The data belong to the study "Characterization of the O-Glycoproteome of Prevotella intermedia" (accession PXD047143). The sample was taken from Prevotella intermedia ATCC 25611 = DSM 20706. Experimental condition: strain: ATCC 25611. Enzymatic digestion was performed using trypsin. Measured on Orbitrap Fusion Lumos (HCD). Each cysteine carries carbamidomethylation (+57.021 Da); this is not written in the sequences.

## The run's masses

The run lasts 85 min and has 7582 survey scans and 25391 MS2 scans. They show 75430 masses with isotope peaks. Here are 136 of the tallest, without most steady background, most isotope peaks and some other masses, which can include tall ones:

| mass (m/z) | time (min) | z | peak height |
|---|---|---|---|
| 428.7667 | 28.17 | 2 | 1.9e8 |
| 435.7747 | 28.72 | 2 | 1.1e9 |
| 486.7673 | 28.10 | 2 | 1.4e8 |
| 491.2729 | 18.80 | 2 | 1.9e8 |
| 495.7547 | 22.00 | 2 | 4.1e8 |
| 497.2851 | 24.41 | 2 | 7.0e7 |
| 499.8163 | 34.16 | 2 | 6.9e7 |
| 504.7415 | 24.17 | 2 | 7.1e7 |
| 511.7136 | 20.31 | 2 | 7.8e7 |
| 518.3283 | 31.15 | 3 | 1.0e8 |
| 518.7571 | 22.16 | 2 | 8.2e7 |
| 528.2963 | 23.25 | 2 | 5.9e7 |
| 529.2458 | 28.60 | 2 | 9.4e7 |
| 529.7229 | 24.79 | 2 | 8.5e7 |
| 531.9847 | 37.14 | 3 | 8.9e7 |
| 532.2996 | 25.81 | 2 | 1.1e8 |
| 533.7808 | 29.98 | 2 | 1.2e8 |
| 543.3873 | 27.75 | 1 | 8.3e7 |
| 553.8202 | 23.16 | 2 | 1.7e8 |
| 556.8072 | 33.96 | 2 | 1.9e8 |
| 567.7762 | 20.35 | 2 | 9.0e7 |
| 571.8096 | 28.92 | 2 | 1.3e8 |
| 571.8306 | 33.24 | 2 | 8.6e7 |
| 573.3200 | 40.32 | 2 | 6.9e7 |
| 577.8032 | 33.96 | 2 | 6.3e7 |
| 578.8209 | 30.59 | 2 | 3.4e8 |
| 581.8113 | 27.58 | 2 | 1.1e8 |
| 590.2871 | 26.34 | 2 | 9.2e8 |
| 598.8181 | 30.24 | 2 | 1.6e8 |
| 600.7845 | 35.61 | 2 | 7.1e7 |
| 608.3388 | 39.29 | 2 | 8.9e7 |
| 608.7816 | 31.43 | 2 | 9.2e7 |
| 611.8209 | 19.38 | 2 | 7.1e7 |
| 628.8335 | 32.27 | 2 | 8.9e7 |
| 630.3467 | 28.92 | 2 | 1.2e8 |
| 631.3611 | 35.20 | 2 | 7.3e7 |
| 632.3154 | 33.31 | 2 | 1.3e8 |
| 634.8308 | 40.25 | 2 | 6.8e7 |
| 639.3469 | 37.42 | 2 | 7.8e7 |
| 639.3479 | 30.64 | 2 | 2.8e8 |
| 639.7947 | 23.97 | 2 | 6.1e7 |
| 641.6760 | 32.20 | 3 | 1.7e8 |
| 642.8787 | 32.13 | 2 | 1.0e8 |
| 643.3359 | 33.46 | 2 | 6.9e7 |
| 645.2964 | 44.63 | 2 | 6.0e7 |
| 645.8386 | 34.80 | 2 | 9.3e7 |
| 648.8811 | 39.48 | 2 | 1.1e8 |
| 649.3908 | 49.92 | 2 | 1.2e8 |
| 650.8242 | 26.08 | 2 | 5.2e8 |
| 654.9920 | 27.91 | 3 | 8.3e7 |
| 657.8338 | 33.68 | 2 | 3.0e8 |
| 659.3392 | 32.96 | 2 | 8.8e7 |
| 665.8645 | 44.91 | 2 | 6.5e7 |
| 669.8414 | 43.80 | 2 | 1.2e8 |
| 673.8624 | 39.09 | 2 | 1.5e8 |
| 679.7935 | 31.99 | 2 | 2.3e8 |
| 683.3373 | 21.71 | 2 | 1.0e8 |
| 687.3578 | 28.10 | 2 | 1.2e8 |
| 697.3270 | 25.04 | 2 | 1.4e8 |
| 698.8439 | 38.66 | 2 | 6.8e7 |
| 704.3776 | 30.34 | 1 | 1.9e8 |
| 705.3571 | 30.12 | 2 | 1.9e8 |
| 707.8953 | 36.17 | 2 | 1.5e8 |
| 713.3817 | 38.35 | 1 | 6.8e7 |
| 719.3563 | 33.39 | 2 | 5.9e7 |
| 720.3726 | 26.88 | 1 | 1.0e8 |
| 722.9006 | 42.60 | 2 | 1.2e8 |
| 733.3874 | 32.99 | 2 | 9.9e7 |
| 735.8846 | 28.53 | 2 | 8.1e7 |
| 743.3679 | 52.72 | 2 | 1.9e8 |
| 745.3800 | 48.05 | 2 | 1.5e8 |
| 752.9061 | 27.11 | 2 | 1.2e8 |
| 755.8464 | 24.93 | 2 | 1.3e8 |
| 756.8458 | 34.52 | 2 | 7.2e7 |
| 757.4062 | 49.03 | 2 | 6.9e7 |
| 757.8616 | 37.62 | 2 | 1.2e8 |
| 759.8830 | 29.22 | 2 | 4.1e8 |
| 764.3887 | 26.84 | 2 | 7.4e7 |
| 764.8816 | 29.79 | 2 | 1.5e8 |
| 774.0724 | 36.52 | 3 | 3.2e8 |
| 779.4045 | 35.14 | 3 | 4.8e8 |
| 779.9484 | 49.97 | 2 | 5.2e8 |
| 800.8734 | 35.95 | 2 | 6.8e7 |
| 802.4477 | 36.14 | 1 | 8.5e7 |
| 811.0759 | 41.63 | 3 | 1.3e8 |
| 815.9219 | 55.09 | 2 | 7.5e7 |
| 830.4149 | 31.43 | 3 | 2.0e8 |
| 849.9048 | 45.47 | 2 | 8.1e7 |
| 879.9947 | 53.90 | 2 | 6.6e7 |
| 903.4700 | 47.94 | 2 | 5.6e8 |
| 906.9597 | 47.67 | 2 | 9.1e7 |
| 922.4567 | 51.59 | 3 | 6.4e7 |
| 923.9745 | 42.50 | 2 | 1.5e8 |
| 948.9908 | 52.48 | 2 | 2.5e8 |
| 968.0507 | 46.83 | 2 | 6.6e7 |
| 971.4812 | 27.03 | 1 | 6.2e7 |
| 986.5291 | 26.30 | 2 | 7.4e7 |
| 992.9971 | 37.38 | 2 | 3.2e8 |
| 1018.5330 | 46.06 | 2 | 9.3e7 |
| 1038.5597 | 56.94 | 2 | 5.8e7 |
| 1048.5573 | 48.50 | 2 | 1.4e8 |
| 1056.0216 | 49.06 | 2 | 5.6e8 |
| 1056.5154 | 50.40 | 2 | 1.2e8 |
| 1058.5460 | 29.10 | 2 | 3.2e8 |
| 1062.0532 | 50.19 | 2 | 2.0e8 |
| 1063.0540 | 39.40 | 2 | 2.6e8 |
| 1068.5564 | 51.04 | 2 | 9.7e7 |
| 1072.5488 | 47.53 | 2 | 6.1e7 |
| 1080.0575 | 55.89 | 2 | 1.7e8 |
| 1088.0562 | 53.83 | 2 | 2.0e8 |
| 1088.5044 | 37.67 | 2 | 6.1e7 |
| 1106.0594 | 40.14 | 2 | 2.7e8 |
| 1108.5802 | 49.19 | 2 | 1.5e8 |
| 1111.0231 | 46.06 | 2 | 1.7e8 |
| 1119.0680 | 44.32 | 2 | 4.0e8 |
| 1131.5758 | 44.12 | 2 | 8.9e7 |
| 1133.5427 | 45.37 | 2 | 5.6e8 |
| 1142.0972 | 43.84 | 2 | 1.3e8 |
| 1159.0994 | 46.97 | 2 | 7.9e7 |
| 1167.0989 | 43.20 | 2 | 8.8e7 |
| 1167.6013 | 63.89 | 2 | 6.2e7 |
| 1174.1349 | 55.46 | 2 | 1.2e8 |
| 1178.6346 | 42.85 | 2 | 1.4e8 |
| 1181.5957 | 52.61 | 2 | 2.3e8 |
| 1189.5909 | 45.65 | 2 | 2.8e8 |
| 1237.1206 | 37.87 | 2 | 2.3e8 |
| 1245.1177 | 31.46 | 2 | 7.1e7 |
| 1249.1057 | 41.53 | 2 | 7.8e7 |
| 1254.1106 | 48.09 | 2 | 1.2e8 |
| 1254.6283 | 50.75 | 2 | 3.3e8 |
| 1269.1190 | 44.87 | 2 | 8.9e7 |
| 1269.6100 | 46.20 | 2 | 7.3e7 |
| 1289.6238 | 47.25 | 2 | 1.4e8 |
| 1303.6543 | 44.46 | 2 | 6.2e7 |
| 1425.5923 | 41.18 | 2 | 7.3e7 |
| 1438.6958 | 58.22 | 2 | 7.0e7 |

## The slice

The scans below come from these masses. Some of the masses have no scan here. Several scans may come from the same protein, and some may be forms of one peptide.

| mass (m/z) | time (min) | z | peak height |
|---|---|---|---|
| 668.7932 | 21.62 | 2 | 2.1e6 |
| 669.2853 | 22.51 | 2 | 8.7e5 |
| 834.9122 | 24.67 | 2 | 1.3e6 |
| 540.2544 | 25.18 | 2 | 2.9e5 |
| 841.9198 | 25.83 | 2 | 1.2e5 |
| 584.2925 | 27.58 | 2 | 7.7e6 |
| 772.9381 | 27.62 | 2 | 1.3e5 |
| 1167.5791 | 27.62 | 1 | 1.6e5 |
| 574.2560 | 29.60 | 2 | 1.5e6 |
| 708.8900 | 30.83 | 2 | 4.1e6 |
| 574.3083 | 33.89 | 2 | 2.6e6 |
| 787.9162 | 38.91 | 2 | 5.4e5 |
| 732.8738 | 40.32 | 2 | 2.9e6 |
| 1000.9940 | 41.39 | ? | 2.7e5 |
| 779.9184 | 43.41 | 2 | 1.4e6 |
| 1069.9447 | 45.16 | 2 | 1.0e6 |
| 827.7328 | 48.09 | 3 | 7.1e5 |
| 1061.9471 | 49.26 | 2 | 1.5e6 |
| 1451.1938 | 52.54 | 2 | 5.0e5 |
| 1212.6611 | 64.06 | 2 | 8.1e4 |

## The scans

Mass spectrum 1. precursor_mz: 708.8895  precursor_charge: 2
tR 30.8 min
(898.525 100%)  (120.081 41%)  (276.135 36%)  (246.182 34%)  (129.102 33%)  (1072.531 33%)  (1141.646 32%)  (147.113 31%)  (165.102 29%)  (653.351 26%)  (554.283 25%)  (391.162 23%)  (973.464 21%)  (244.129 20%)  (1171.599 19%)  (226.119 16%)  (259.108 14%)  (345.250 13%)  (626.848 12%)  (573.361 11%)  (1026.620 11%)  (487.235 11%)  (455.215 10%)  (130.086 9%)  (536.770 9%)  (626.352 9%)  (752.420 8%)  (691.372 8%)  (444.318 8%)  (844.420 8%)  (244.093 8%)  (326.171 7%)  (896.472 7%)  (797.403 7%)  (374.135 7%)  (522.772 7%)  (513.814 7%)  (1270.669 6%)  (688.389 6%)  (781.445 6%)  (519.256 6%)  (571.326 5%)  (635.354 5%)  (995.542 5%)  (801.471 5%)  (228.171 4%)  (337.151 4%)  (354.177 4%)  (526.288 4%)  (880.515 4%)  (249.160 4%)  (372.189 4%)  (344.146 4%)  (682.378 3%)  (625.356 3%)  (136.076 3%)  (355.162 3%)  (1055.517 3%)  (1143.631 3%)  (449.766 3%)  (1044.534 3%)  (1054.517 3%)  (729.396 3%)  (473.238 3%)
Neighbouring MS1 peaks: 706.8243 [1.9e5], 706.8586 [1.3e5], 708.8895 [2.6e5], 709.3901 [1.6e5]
Possible sequences:
1) FQDKPLDEVVVK 99%
Source protein: Nitroreductase family protein (PI172_1211, A0AAD1BHZ3)
Peak assignments:
- immonium F, 120.081
- y1-H2O, 129.102
- y1-NH3, 130.086
- y1, 147.113
- y2-H2O, 228.171
- int(QD), 244.093
- int(DK), 244.129
- y2, 246.182
- b2-NH3, 259.108
- b2, 276.135
- int(PLD), 326.171
- int(DEV), 344.146
- y3, 345.250
- int(QDK), 372.189
- b3-NH3, 374.135
- b3, 391.162
- y4, 444.318
- y8 2+, 449.766
- int(PLDE), 455.215
- b8 2+, 487.235
- y9 2+, 513.814
- b4, 519.256
- b9 2+, 536.770
- int(PLDEV), 554.283
- y10 2+, 571.326
- y5, 573.361
- y11-H2O 2+, 626.352
- y11-NH3 2+, 626.848
- y11 2+, 635.354
- int(PLDEVV), 653.351
- y6, 688.389
- b6, 729.396
- y7, 801.471
- b7, 844.420
- y8-H2O, 880.515
- y8, 898.525
- b8, 973.464
- y9, 1026.620
- a9, 1044.534
- b9-H2O, 1054.517
- b9-H2O iso1, 1055.517
- b9, 1072.531
- y10, 1141.646
- b10, 1171.599
- b11, 1270.669

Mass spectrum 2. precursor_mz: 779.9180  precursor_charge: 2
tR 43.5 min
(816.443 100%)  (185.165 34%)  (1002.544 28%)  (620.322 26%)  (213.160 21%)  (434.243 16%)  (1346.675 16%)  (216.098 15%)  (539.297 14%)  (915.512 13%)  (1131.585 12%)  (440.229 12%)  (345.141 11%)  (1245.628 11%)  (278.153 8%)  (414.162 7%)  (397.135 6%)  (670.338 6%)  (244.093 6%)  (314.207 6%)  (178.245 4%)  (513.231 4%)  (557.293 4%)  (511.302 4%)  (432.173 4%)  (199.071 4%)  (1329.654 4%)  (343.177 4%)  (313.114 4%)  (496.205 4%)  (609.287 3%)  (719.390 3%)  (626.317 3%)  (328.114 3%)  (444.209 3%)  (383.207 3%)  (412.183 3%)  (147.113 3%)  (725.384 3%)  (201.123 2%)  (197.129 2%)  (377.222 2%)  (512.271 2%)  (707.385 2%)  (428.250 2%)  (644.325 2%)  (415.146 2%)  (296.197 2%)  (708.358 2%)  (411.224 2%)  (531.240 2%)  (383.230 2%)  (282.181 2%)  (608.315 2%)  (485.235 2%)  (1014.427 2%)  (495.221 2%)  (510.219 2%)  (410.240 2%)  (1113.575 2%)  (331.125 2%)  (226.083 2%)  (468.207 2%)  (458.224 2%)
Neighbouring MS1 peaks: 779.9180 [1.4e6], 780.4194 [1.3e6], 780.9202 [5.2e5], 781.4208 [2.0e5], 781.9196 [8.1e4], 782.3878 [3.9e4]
Possible sequences:
1) LVTNESVPVWGVMK 99%
Source protein: Nitroreductase family protein (PI172_1211, A0AAD1BHZ3)
Peak assignments:
- y1, 147.113
- a2, 185.165
- int(VP), 197.129
- int(VT), 201.123
- b2, 213.160
- int(TN), 216.098
- int(NE-H2O), 226.083
- int(NE), 244.093
- y2, 278.153
- b3-H2O, 296.197
- int(NES-H2O), 313.114
- b3, 314.207
- int(NES), 331.125
- int(VWG), 343.177
- int(TNE), 345.141
- y3, 377.222
- int(PVW), 383.207
- int(SVPV), 383.230
- b4-H2O, 410.240
- b4-NH3, 411.224
- b4, 428.250
- int(TNES), 432.173
- y4, 434.243
- int(PVWG), 440.229
- int(VTNE), 444.209
- int(PVWGV), 539.297
- b5, 557.293
- y5, 620.322
- b6-H2O, 626.317
- b6, 644.325
- int(PVWGVM), 670.338
- y6, 719.390
- b7-H2O, 725.384
- y7, 816.443
- y8, 915.512
- y9, 1002.544
- y10-H2O, 1113.575
- y10, 1131.585
- y11, 1245.628
- y12-NH3, 1329.654
- y12, 1346.675

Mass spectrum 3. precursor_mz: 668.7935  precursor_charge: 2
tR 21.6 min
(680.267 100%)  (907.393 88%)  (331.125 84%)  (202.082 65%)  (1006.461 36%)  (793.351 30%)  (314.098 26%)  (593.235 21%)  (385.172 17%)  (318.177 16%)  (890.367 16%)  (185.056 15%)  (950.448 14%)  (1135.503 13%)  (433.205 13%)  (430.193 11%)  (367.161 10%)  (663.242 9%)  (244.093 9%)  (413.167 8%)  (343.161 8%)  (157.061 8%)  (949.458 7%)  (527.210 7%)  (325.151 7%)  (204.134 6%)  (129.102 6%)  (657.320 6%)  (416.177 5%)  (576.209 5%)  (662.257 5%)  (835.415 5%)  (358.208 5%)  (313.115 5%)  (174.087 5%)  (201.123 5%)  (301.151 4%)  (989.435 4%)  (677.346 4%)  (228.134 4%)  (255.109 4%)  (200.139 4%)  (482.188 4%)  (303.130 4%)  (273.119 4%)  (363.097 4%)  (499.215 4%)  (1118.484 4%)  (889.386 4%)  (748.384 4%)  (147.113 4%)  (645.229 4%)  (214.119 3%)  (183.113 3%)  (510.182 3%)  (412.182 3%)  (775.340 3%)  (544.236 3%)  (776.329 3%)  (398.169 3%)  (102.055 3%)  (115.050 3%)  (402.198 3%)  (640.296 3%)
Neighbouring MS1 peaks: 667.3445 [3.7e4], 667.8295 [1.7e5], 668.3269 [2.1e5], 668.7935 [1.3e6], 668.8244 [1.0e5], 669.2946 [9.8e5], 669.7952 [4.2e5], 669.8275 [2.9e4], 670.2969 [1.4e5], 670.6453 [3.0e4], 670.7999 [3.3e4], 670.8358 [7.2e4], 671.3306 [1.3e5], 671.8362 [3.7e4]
Possible sequences:
1) SNEVNISCDNGK 99%
Source protein: Nitroreductase family protein (PI172_1211, A0AAD1BHZ3)
Peak assignments:
- immonium E, 102.055
- y1-H2O, 129.102
- y1, 147.113
- a2, 174.087
- int(IS-H2O), 183.113
- b2-NH3, 185.056
- int(NI-CO), 200.139
- int(IS), 201.123
- b2, 202.082
- y2, 204.134
- int(VN), 214.119
- int(NI), 228.134
- int(NE), 244.093
- y3-NH3, 301.151
- a3, 303.130
- b3-H2O, 313.115
- b3-NH3, 314.098
- y3, 318.177
- int(NEV-H2O), 325.151
- b3, 331.125
- int(NEV), 343.161
- int(SCD), 363.097
- a4, 402.198
- b4-H2O, 412.182
- b4-NH3, 413.167
- y4-NH3, 416.177
- b4, 430.193
- y4, 433.205
- b5-NH3, 527.210
- b5, 544.236
- y5-NH3, 576.209
- y5, 593.235
- b6-NH3, 640.296
- b6, 657.320
- y6-H2O, 662.257
- y6-NH3, 663.242
- y6, 680.267
- y7-H2O, 775.340
- y7-NH3, 776.329
- y7, 793.351
- y8-H2O, 889.386
- y8-NH3, 890.367
- y8, 907.393
- y9-NH3, 989.435
- y9, 1006.461
- y10-NH3, 1118.484
- y10, 1135.503
Probable co-eluting peptide: GASGINSAATDTAAK [z=2] - b4 273.119, y7 677.346, y8 748.384, y9 835.415, y10 949.458

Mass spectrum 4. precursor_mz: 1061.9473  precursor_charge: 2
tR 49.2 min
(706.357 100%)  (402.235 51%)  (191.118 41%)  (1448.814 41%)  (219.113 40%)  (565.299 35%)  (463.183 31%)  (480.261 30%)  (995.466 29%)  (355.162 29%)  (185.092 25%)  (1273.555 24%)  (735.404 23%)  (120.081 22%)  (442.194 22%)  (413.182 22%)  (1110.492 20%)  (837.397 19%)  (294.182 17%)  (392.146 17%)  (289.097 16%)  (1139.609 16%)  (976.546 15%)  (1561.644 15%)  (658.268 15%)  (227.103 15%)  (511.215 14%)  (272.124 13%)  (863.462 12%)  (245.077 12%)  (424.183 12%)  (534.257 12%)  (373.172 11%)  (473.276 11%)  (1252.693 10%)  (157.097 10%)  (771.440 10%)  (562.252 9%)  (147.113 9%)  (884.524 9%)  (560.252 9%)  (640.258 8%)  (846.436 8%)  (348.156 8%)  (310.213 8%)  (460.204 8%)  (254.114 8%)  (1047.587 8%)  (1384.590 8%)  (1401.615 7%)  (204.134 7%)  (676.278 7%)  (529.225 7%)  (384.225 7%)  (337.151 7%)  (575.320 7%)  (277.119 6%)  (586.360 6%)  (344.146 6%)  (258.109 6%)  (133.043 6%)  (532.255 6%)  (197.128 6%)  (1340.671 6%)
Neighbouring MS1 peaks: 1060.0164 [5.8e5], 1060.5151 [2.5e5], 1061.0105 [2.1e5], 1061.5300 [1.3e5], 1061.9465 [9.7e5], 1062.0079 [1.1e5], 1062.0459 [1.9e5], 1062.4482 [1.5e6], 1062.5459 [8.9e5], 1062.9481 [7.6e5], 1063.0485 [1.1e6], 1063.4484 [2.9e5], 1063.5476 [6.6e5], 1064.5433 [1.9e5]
Possible sequences:
1) AFEDVCQYDGTMPEWFK 99%
Source protein: Nitroreductase family protein (PI172_1211, A0AAD1BHZ3)
Peak assignments:
- immonium F, 120.081
- immonium C(cam), 133.043
- y1, 147.113
- a2, 191.118
- b2, 219.113
- int(PE), 227.103
- int(ED), 245.077
- int(FE), 277.119
- int(CQ), 289.097
- y2, 294.182
- int(EDV), 344.146
- b3, 348.156
- int(FED), 392.146
- int(PEW), 413.182
- b4, 463.183
- y3, 480.261
- a5, 534.257
- int(PEWF), 560.252
- b5, 562.252
- y5, 706.357
- y6, 837.397
- y8, 995.466
- y9, 1110.492
- y10, 1273.555
- y11-NH3, 1384.590
- y11, 1401.615
- y12, 1561.644

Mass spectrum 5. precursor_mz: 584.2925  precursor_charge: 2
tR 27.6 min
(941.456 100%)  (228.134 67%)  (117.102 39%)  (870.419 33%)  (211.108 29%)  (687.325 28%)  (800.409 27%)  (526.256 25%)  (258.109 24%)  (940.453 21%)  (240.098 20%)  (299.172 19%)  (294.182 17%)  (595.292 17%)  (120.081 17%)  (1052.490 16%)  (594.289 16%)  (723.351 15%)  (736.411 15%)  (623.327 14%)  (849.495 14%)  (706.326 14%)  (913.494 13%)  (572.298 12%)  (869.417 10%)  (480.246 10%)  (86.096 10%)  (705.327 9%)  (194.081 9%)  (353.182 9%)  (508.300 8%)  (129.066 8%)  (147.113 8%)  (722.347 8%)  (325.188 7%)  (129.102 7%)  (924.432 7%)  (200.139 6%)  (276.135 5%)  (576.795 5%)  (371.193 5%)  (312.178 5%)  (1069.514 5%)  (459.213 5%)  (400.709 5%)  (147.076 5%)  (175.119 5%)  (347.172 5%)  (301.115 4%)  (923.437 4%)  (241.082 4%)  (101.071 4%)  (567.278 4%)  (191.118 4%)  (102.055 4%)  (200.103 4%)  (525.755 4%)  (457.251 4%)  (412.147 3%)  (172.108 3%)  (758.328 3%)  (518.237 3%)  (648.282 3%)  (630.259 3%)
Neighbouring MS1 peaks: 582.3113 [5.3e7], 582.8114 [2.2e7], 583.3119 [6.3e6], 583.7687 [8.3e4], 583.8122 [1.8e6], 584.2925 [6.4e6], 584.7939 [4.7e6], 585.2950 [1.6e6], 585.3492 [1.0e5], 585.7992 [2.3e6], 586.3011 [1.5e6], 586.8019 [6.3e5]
Possible sequences:
1) VQAFQNGEFK 99%
Source protein: Alkyl hydroperoxide reductase C (ahpC, A0A0H5B3W0)
Peak assignments:
- immonium Q, 101.071
- immonium E, 102.055
- immonium F, 120.081
- y1-H2O, 129.102
- y1, 147.113
- a2, 200.139
- b2-NH3, 211.108
- b2, 228.134
- y2, 294.182
- b3, 299.172
- int(NGE), 301.115
- int(QAF), 347.172
- y4, 480.246
- y9-H2O 2+, 525.755
- y5, 594.289
- y6-NH3, 705.327
- y6, 722.347
- y7, 869.417
- y8, 940.453

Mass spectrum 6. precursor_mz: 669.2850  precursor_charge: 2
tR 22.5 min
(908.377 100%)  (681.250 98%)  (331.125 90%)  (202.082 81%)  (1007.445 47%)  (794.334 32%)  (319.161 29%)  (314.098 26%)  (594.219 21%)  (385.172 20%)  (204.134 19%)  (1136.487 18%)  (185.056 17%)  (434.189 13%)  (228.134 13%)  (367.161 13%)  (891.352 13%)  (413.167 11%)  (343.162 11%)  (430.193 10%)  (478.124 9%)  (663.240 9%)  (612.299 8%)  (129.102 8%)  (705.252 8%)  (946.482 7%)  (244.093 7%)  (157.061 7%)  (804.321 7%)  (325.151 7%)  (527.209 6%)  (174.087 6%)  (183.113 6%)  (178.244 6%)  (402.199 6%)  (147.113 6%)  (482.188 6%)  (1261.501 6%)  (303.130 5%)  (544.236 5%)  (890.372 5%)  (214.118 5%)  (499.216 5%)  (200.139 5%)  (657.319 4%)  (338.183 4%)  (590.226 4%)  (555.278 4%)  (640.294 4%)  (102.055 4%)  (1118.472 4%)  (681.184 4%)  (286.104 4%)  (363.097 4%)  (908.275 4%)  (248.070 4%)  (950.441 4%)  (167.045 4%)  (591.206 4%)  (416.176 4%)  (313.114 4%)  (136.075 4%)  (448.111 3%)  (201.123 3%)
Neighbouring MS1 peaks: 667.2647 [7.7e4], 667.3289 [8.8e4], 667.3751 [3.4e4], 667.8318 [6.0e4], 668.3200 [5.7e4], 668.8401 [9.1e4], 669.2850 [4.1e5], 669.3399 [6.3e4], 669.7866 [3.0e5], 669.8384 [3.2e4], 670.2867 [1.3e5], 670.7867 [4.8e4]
Against scan 3, the neutral mass is about 0.98 Da heavier. The peaks in common include that scan's b2, b3, b4, b5, b6, y1 and y2. Shifted by that mass: that scan's y3 to 319.161, y4 to 434.189, y5 to 594.219, y6 to 681.250, y7 to 794.334.
Possible sequences:
1) SNEVNISCDN[Deamidated]GK 99%
Source protein: Nitroreductase family protein (PI172_1211, A0AAD1BHZ3)
Peak assignments:
- immonium E, 102.055
- y1-H2O, 129.102
- y1, 147.113
- a2, 174.087
- int(IS-H2O), 183.113
- b2-NH3, 185.056
- int(NI-CO), 200.139
- int(IS), 201.123
- b2, 202.082
- y2, 204.134
- int(VN), 214.118
- int(NI), 228.134
- int(NE), 244.093
- int(SC), 248.070
- a3, 303.130
- b3-H2O, 313.114
- b3-NH3, 314.098
- y3, 319.161
- int(NEV-H2O), 325.151
- b3, 331.125
- int(NEV), 343.162
- int(SCD), 363.097
- a4, 402.199
- b4-NH3, 413.167
- y4-H2O, 416.176
- b4, 430.193
- y4, 434.189
- int(CDN[Deamidated]G), 448.111
- int(SCDN[Deamidated]), 478.124
- b5-NH3, 527.209
- b5, 544.236
- y5, 594.219
- b6-NH3, 640.294
- b6, 657.319
- y6-H2O, 663.240
- y6, 681.250
- y7, 794.334
- y8-H2O, 890.372
- y8-NH3, 891.352
- y8, 908.377
- y9, 1007.445
- y10-H2O, 1118.472
- y10, 1136.487

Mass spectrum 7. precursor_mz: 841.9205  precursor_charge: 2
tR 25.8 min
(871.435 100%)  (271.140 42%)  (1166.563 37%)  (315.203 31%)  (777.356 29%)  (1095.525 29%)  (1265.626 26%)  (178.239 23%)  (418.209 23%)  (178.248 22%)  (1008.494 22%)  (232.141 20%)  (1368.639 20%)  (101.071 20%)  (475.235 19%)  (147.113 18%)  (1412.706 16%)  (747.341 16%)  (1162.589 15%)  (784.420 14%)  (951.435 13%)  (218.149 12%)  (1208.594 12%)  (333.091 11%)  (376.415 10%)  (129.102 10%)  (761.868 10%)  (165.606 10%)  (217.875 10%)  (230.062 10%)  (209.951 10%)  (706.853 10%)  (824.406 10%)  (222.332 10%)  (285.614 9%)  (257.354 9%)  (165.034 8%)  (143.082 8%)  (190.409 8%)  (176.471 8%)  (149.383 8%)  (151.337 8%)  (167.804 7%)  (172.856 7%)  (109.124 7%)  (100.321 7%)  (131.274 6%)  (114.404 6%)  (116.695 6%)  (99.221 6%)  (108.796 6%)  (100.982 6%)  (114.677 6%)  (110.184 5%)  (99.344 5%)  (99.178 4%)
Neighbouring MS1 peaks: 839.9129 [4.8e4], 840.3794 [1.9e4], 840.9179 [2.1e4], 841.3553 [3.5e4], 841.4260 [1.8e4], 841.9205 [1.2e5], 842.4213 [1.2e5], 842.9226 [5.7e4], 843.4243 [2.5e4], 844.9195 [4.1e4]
Possible sequences:
1) AAQFVASHPGE[Methyl]VCPAK 85%
Source protein: Alkyl hydroperoxide reductase C (ahpC, A0A0H5B3W0)
Peak assignments:
- immonium Q, 101.071
- y1-H2O, 129.102
- b2, 143.082
- y1, 147.113
- y2, 218.149
- b3, 271.140
- y3, 315.203
- b4, 418.209
- y4, 475.235
- y13 2+, 706.853
- y8, 871.435
- y9, 1008.494
- y10, 1095.525
- y11, 1166.563
- y12, 1265.626
- b13, 1368.639
- y13, 1412.706

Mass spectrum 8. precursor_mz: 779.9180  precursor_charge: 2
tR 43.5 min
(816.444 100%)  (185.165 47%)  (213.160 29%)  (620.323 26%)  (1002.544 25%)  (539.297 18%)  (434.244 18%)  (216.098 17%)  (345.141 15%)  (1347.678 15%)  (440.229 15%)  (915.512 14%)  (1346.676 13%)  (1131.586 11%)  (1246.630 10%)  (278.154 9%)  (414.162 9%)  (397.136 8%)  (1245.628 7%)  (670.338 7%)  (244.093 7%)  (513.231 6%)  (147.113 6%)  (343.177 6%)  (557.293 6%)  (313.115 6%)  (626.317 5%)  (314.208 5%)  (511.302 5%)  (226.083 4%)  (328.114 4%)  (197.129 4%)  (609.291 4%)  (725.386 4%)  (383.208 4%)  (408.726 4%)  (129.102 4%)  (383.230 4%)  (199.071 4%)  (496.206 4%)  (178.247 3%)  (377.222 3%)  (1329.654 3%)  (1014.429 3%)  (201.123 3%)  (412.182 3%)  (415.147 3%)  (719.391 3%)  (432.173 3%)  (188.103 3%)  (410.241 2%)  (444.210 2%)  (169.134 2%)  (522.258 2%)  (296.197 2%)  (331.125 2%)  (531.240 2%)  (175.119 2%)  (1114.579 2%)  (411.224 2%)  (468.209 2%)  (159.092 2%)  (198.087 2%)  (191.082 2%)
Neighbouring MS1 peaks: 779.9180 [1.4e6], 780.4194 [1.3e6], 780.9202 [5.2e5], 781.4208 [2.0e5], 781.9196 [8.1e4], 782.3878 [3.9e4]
The same precursor as scan 2 and at about the same time. Recurring here: that scan's y5, y6, y7, y8, y9, y10, y11 and y12.
Possible sequences:
1) LVTNESVPVWGVMK 99%
Source protein: Nitroreductase family protein (PI172_1211, A0AAD1BHZ3)
Peak assignments:
- y1-H2O, 129.102
- y1, 147.113
- immonium W, 159.092
- int(VP-CO), 169.134
- a2, 185.165
- int(TN-CO), 188.103
- int(VP), 197.129
- int(TN-H2O), 198.087
- int(VT), 201.123
- b2, 213.160
- int(TN), 216.098
- int(NE-H2O), 226.083
- int(NE), 244.093
- y2, 278.154
- b3-H2O, 296.197
- int(NES-H2O), 313.115
- b3, 314.208
- int(NES), 331.125
- int(VWG), 343.177
- int(TNE), 345.141
- y3, 377.222
- int(PVW), 383.208
- int(SVPV), 383.230
- y7 2+, 408.726
- b4-H2O, 410.241
- b4-NH3, 411.224
- int(TNES), 432.173
- y4, 434.244
- int(PVWG), 440.229
- int(VTNE), 444.210
- int(PVWGV), 539.297
- b5, 557.293
- y5, 620.323
- b6-H2O, 626.317
- int(PVWGVM), 670.338
- y6, 719.391
- b7-H2O, 725.386
- y7, 816.444
- y8, 915.512
- y9, 1002.544
- y10, 1131.586
- y11, 1245.628
- y11 iso1, 1246.630
- y12-NH3, 1329.654
- y12, 1346.676
- y12 iso1, 1347.678

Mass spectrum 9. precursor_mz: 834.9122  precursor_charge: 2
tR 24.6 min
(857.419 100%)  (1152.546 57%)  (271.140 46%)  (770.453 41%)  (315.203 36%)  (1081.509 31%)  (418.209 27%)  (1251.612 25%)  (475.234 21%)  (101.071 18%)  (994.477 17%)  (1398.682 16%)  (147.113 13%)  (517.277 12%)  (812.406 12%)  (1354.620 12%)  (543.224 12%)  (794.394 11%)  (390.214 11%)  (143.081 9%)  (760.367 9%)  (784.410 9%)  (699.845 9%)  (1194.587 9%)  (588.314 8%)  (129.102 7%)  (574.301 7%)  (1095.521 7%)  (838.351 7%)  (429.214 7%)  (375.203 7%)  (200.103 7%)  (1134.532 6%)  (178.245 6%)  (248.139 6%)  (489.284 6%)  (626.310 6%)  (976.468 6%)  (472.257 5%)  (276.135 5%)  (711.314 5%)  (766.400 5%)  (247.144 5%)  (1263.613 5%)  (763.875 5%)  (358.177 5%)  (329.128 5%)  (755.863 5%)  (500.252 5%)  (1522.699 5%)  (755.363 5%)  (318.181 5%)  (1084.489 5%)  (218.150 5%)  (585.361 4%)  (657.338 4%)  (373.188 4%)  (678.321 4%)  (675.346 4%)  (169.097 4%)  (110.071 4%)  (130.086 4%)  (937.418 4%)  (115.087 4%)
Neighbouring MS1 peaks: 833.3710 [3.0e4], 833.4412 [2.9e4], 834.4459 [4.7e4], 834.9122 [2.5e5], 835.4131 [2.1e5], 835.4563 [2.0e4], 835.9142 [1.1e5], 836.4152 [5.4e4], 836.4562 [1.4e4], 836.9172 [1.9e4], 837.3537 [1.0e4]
Against scan 7, the neutral mass is about 14.02 Da lighter. Shared peaks include that scan's b2, b3, b4, y1, y2, y3 and y4. Moved by the same mass: scan 7's b13 to 1354.620, y8 to 857.419, y9 to 994.477, y10 to 1081.509, y11 to 1152.546.
Possible sequences:
1) AAQFVASHPGEVCPAK 99%
Source protein: Alkyl hydroperoxide reductase C (ahpC, A0A0H5B3W0)
Peak assignments:
- immonium Q, 101.071
- immonium H, 110.071
- a2, 115.087
- y1-H2O, 129.102
- y1-NH3, 130.086
- b2, 143.081
- y1, 147.113
- int(PA), 169.097
- int(AQ), 200.103
- y2, 218.150
- int(FV), 247.144
- int(QF-CO), 248.139
- b3, 271.140
- int(QF), 276.135
- y3, 315.203
- int(FVA), 318.181
- int(CPA), 329.128
- int(QFV), 375.203
- a4, 390.214
- b4, 418.209
- y8 2+, 429.214
- y4, 475.234
- a5, 489.284
- b5-NH3, 500.252
- b5, 517.277
- int(PGEVC), 543.224
- y5, 574.301
- b6, 588.314
- y12 2+, 626.310
- b7-H2O, 657.338
- b7, 675.346
- y13 2+, 699.845
- y14-NH3 2+, 755.363
- y14-NH3 2+ iso1, 755.863
- y7, 760.367
- y14 2+, 763.875
- a8, 784.410
- b8-H2O, 794.394
- b8, 812.406
- y8, 857.419
- y9-H2O, 976.468
- y9, 994.477
- y10, 1081.509
- b11, 1095.521
- y11-H2O, 1134.532
- y11, 1152.546
- b12, 1194.587
- y12, 1251.612
- b13, 1354.620
- y13, 1398.682
- b15, 1522.699

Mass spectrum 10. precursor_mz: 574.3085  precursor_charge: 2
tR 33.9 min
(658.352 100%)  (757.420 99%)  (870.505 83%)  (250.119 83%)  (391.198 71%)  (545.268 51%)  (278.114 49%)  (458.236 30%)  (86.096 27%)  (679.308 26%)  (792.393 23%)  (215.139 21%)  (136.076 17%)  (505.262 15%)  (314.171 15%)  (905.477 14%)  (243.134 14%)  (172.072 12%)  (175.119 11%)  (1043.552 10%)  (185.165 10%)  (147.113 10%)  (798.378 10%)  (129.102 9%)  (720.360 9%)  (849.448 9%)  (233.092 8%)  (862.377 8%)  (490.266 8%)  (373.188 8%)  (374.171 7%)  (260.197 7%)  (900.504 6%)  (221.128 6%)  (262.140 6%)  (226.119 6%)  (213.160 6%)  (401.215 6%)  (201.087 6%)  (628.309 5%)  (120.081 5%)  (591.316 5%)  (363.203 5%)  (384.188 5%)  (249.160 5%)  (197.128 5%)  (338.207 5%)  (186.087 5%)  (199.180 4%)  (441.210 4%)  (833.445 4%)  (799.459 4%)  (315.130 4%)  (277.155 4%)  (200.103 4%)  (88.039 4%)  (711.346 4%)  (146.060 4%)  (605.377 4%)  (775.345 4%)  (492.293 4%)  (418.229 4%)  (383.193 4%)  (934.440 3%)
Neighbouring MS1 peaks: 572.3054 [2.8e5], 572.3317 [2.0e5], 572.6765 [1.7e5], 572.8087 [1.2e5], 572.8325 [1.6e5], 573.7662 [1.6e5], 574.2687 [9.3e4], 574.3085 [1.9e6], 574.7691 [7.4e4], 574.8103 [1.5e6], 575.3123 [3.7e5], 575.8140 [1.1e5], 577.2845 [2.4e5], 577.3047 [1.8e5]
Possible sequences:
1) NYLVLSGPER 99%
Source protein: Nitroreductase family protein (PI172_1211, A0AAD1BHZ3)
Peak assignments:
- immonium L/I, 86.096
- immonium Y, 136.076
- y1, 175.119
- int(LV-CO), 185.165
- int(LV), 213.160
- int(YL-CO), 249.160
- a2, 250.119
- int(YL), 277.155
- b2, 278.114
- a3, 363.203
- b3-H2O, 373.188
- b3-NH3, 374.171
- y3-NH3, 384.188
- b3, 391.198
- y3, 401.215
- y4-NH3, 441.210
- y4, 458.236
- b4, 490.266
- y5, 545.268
- y6, 658.352
- y7, 757.420
- y8, 870.505

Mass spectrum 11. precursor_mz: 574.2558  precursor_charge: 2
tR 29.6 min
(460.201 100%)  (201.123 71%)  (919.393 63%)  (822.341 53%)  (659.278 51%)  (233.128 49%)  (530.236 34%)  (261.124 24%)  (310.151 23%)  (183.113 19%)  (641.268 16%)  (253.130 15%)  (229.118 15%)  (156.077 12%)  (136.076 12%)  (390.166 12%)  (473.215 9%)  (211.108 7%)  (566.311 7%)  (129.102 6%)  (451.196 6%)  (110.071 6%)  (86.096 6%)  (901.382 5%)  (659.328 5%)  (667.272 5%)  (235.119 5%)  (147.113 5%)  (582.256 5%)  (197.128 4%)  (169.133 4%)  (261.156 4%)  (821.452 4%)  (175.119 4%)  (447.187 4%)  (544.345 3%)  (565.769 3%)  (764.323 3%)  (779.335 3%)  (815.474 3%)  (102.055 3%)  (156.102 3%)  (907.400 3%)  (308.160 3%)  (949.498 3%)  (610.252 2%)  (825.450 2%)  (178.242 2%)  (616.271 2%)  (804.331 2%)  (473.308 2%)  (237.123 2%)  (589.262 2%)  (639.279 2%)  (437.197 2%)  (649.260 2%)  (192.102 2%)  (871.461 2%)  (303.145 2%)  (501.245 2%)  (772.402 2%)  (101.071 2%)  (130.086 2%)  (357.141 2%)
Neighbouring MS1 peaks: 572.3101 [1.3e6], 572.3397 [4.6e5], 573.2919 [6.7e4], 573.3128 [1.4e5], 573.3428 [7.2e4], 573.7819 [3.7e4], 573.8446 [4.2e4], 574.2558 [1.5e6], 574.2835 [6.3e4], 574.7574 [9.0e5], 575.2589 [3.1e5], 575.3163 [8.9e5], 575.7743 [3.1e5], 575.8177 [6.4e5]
Possible sequences: no confident match

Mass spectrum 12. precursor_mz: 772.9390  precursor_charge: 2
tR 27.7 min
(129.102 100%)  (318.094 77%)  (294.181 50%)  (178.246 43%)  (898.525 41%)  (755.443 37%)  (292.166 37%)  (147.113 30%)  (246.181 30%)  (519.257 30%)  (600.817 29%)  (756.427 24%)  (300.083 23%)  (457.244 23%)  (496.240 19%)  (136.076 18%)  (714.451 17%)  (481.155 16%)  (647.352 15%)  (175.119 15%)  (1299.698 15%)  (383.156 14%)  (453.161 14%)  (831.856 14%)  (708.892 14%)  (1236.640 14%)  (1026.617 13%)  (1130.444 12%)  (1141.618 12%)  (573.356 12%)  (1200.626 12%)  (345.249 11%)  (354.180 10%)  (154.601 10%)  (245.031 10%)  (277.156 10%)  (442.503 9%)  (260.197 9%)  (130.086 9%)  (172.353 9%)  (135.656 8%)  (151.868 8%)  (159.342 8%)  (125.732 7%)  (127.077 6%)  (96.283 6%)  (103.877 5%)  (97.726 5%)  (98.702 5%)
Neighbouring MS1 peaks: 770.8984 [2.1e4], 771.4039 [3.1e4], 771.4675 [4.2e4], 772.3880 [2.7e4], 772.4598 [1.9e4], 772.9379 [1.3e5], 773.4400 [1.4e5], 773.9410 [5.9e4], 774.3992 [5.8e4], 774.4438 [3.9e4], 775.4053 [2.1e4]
Relative to scan 1, the neutral mass is about 128.10 Da heavier. Shared peaks include scan 1's y1, y2, y3, y5, y8 and y9. Moved by the same mass, divided by the ion's charge: that scan's b3 to 519.257 (b4 here), b4 to 647.352 (b5 here), b9 to 1200.626 (b10 here), b9 2+ to 600.817 (b10 2+ here), b10 to 1299.698 (b11 here).
Possible sequences:
1) KFQDKPLDEVVVK 99%
Source protein: Nitroreductase family protein (PI172_1211, A0AAD1BHZ3)
Peak assignments:
- y1-H2O, 129.102
- y1-NH3, 130.086
- y1, 147.113
- y2, 246.181
- y3, 345.249
- b4, 519.257
- y5, 573.356
- b10 2+, 600.817
- b5, 647.352
- y12 2+, 708.892
- y8, 898.525
- y9, 1026.617
- b10, 1200.626
- b11, 1299.698

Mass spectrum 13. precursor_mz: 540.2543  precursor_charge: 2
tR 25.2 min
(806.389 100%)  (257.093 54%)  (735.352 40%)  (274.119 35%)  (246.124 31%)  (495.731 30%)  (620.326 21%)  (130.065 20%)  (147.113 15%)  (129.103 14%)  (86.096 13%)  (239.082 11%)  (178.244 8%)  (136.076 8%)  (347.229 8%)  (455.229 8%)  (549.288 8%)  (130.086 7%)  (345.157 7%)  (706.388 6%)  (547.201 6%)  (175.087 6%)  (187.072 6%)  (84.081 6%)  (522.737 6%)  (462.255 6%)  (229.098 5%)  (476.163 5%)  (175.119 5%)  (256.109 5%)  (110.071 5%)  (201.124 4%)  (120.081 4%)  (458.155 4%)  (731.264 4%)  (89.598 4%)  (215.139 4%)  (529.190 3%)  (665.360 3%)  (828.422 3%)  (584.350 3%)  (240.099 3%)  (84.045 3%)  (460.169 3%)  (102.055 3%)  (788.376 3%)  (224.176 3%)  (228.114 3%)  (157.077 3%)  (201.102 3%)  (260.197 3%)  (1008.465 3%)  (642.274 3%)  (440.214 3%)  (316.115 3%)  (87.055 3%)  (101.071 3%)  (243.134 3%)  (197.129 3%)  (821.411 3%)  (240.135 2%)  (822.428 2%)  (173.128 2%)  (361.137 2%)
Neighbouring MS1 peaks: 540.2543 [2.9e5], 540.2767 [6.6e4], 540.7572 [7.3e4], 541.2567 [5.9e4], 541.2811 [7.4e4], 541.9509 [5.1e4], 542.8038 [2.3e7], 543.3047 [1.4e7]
Possible sequences:
1) AW[Oxidation]ADASDSIK 90%
Source protein: Alkyl hydroperoxide reductase C (ahpC, A0A0H5B3W0)
Peak assignments:
- immonium K-NH3, 84.081
- immonium L/I, 86.096
- y1-H2O, 129.103
- y1-NH3, 130.086
- y1, 147.113
- int(SI-CO), 173.128
- int(AD), 187.072
- int(SI), 201.124
- a2, 246.124
- b2-H2O, 256.109
- y2, 260.197
- b2, 274.119
- b3, 345.157
- y3, 347.229
- int(ASDS), 361.137
- y4, 462.255
- y9-H2O 2+, 495.731
- y5, 549.288
- y6, 620.326
- y7, 735.352
- y8-H2O, 788.376
- y8, 806.389
- y9, 1008.465

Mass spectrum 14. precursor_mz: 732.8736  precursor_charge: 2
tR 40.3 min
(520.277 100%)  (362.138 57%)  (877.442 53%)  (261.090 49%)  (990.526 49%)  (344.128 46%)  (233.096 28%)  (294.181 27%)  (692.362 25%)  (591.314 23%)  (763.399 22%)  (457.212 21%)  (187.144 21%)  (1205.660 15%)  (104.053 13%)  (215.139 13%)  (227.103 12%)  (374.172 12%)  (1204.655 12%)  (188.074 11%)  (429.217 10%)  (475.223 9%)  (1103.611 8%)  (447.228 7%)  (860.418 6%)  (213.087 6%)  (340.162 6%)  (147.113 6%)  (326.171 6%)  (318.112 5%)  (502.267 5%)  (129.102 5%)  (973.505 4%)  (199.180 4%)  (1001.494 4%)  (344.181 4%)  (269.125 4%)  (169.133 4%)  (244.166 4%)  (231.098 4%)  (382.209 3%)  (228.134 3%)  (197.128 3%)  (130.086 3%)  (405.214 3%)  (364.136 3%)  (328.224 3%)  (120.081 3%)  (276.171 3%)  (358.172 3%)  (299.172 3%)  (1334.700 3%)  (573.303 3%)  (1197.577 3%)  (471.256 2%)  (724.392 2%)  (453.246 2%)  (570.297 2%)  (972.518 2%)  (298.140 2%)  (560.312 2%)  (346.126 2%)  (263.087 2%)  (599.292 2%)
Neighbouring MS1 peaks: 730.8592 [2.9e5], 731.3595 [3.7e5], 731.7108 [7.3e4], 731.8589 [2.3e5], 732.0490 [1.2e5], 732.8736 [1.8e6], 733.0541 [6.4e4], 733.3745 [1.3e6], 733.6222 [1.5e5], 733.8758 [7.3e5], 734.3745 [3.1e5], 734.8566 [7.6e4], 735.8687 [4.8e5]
Possible sequences:
1) METIINATAPEFK 99%
Source protein: Alkyl hydroperoxide reductase C (ahpC, A0A0H5B3W0)
Peak assignments:
- immonium M, 104.053
- immonium F, 120.081
- y1-H2O, 129.102
- y1-NH3, 130.086
- y1, 147.113
- int(TI-CO), 187.144
- int(TI-H2O), 197.128
- int(ET-H2O), 213.087
- int(TI), 215.139
- int(PE), 227.103
- int(IN), 228.134
- int(ET), 231.098
- a2, 233.096
- b2, 261.090
- y2-H2O, 276.171
- y2, 294.181
- int(APE), 298.140
- int(INA), 299.172
- int(ETI-H2O), 326.171
- int(TII), 328.224
- b3-H2O, 344.128
- int(ETI), 344.181
- int(NATA), 358.172
- b3, 362.138
- int(PEF), 374.172
- y3-H2O, 405.214
- a4, 447.228
- b4-H2O, 457.212
- b4, 475.223
- y4-H2O, 502.267
- y4, 520.277
- b5-H2O, 570.297
- y5-H2O, 573.303
- y5, 591.314
- y6, 692.362
- y7, 763.399
- y8-NH3, 860.418
- y8, 877.442
- y9-H2O, 972.518
- y9-NH3, 973.505
- y9, 990.526
- y10, 1103.611
- y11, 1204.655
- y11 iso1, 1205.660

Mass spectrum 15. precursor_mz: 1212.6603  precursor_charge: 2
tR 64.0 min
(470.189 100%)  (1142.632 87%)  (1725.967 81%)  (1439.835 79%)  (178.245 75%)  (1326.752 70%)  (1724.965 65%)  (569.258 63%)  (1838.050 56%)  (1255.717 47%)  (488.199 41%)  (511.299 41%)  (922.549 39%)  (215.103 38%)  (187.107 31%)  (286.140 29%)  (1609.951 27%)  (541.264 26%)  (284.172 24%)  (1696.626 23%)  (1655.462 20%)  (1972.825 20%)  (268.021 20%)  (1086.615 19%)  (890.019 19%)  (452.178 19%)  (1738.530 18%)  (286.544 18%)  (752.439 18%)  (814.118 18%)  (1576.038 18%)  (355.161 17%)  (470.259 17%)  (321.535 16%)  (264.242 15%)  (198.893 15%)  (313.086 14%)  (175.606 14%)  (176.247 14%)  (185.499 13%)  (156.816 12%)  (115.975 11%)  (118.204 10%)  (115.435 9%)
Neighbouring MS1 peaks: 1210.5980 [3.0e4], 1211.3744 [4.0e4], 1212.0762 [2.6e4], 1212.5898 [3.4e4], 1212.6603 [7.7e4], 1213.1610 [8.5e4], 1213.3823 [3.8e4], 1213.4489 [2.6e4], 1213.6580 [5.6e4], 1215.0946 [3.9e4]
Possible sequences:
1) DVEGSVIN[Deamidated]GIIALGYGLLQGVAHK 90%
Source protein: Nitroreductase family protein (PI172_1211, A0AAD1BHZ3)
Peak assignments:
- a2, 187.107
- b2, 215.103
- y2, 284.172
- int(VEG), 286.140
- b5-H2O, 470.189
- b5, 488.199
- y5, 511.299
- b6-H2O, 569.258
- y7, 752.439
- y9, 922.549
- y11, 1142.632
- y12, 1255.717
- y13, 1326.752
- y14, 1439.835
- y16, 1609.951
- y17, 1724.965
- y17 iso1, 1725.967
- y18, 1838.050

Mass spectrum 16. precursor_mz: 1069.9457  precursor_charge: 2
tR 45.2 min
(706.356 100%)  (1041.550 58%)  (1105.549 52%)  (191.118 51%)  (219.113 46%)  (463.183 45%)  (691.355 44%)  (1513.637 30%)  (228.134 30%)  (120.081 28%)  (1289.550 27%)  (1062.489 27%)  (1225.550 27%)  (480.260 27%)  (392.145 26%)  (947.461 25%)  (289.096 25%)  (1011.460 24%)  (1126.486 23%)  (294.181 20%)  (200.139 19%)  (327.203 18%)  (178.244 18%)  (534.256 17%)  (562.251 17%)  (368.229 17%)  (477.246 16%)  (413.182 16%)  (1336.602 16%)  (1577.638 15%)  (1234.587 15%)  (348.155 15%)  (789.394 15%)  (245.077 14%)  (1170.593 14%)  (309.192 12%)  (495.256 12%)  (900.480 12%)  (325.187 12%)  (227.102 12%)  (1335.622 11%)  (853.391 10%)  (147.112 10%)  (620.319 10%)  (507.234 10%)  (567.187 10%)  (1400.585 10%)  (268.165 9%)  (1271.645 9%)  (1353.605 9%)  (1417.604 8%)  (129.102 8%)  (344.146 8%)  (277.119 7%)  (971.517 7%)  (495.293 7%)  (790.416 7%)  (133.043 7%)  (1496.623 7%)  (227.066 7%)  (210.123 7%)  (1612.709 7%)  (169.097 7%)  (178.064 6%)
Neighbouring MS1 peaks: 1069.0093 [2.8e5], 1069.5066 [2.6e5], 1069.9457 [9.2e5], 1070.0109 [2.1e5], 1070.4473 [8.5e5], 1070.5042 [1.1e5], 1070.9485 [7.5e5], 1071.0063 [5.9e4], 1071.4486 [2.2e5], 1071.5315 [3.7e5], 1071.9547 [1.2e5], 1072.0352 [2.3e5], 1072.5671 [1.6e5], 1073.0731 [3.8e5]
Against scan 4, this peptide measures about 16.00 Da heavier. Shared peaks include scan 4's b2, b3, b4, b5, y1, y2, y3 and y5. Moved by the same mass: scan 4's y6 to 853.391, y8 to 1011.460, y9 to 1126.486, y10 to 1289.550, y11 to 1417.604.
Possible sequences:
1) AFEDVCQYDGTM[Oxidation]PEWFK 99%
Source protein: Nitroreductase family protein (PI172_1211, A0AAD1BHZ3)
Peak assignments:
- immonium F, 120.081
- y1-H2O, 129.102
- immonium C(cam), 133.043
- y1, 147.112
- a2, 191.118
- b2, 219.113
- y2, 294.181
- int(EDV), 344.146
- b3, 348.155
- int(FED), 392.145
- int(PEW), 413.182
- b4, 463.183
- y3, 480.260
- a5, 534.256
- b5, 562.251
- int(CQYD), 567.187
- y5, 706.356
- y6-CH4SO, 789.394
- y6, 853.391
- y8-CH4SO, 947.461
- y8, 1011.460
- y9-CH4SO, 1062.489
- y9, 1126.486
- y10-CH4SO, 1225.550
- y10, 1289.550
- y11-CH4SO, 1353.605
- y11-NH3, 1400.585
- y11, 1417.604
- y12-CH4SO, 1513.637
- y12, 1577.638
- y13-CH4SO, 1612.709

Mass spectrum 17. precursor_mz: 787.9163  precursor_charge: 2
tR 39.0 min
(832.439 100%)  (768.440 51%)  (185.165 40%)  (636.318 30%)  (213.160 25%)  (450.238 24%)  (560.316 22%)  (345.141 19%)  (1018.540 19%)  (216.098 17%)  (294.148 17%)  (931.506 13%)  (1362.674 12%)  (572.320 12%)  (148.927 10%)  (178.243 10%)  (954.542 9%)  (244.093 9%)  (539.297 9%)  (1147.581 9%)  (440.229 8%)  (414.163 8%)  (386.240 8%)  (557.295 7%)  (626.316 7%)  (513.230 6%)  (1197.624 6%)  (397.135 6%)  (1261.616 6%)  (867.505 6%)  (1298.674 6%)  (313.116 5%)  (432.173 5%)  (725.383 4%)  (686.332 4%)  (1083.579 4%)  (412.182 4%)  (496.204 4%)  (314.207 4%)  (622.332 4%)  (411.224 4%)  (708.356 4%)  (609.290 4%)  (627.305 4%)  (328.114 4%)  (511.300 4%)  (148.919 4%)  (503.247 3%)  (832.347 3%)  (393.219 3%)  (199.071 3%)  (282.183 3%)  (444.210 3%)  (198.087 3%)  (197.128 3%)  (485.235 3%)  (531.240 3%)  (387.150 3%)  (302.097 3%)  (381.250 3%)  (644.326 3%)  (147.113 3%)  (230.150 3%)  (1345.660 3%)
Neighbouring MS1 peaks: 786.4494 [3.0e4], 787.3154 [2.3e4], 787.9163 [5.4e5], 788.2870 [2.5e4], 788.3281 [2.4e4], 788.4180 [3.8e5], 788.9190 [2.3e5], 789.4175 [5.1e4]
Compared with scan 2, the neutral mass is about 16.00 Da heavier. Shared peaks include scan 2's b2, b3, b5, b6 and y1. Shifted by that mass: scan 2's y2 to 294.148, y3 to 393.219, y4 to 450.238, y5 to 636.318, y7 to 832.439.
Possible sequences:
1) LVTNESVPVWGVM[Oxidation]K 99%
Source protein: Nitroreductase family protein (PI172_1211, A0AAD1BHZ3)
Peak assignments:
- y1, 147.113
- a2, 185.165
- int(VP), 197.128
- int(TN-H2O), 198.087
- b2, 213.160
- int(TN), 216.098
- y2-CH4SO, 230.150
- int(NE), 244.093
- y2, 294.148
- b3, 314.207
- int(TNE), 345.141
- y4-CH4SO, 386.240
- y3, 393.219
- b4-NH3, 411.224
- int(TNES), 432.173
- int(PVWG), 440.229
- int(VTNE), 444.210
- y4, 450.238
- int(PVWGV), 539.297
- b5, 557.295
- y5-CH4SO, 572.320
- b6-H2O, 626.316
- b6-NH3, 627.305
- y5, 636.318
- b6, 644.326
- int(PVWGVM[Oxidation]), 686.332
- b7-H2O, 725.383
- y7-CH4SO, 768.440
- y7, 832.439
- y8-CH4SO, 867.505
- y8, 931.506
- y9-CH4SO, 954.542
- y9, 1018.540
- y10-CH4SO, 1083.579
- y10, 1147.581
- y11-CH4SO, 1197.624
- y11, 1261.616
- y12-CH4SO, 1298.674
- y12, 1362.674

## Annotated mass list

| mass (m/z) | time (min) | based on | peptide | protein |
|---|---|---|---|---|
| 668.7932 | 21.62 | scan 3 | SNEVNISCDNGK | Nitroreductase family protein (A0AAD1BHZ3) |
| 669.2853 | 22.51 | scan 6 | SNEVNISCDN[Deamidated]GK | Nitroreductase family protein (A0AAD1BHZ3) |
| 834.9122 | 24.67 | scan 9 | AAQFVASHPGEVCPAK | ahpC |
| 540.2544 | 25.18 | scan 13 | AW[Oxidation]ADASDSIK | ahpC |
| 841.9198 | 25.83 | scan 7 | AAQFVASHPGE[Methyl]VCPAK | ahpC |
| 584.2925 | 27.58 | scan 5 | VQAFQNGEFK | ahpC |
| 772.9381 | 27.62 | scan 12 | KFQDKPLDEVVVK | Nitroreductase family protein (A0AAD1BHZ3) |
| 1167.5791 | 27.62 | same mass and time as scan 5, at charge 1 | VQAFQNGEFK | ahpC |
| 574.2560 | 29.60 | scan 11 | no label | - |
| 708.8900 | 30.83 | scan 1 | FQDKPLDEVVVK | Nitroreductase family protein (A0AAD1BHZ3) |
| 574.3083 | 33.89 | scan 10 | NYLVLSGPER | Nitroreductase family protein (A0AAD1BHZ3) |
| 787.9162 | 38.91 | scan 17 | LVTNESVPVWGVM[Oxidation]K | Nitroreductase family protein (A0AAD1BHZ3) |
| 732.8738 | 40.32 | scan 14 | METIINATAPEFK | ahpC |
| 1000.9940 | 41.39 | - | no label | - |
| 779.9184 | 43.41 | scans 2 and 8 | LVTNESVPVWGVMK | Nitroreductase family protein (A0AAD1BHZ3) |
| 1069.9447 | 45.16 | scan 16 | AFEDVCQYDGTM[Oxidation]PEWFK | Nitroreductase family protein (A0AAD1BHZ3) |
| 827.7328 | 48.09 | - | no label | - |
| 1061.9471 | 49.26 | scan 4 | AFEDVCQYDGTMPEWFK | Nitroreductase family protein (A0AAD1BHZ3) |
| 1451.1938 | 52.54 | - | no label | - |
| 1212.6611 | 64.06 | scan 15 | DVEGSVIN[Deamidated]GIIALGYGLLQGVAHK | Nitroreductase family protein (A0AAD1BHZ3) |

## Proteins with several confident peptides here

- Scans 1, 2, 3, 4, 6, 8, 10, 12, 15, 16 and 17: 7 peptides of Nitroreductase family protein (PI172_1211, A0AAD1BHZ3). These scans cover residues 15-27, 46-59, 68-77, 117-140, 143-159 and 183-194 of its 219 residues.
- Scans 5, 7, 9, 13 and 14: 4 peptides of Alkyl hydroperoxide reductase C (ahpC, A0A0H5B3W0). These scans cover residues 1-23, 82-91 and 155-170 of its 188 residues.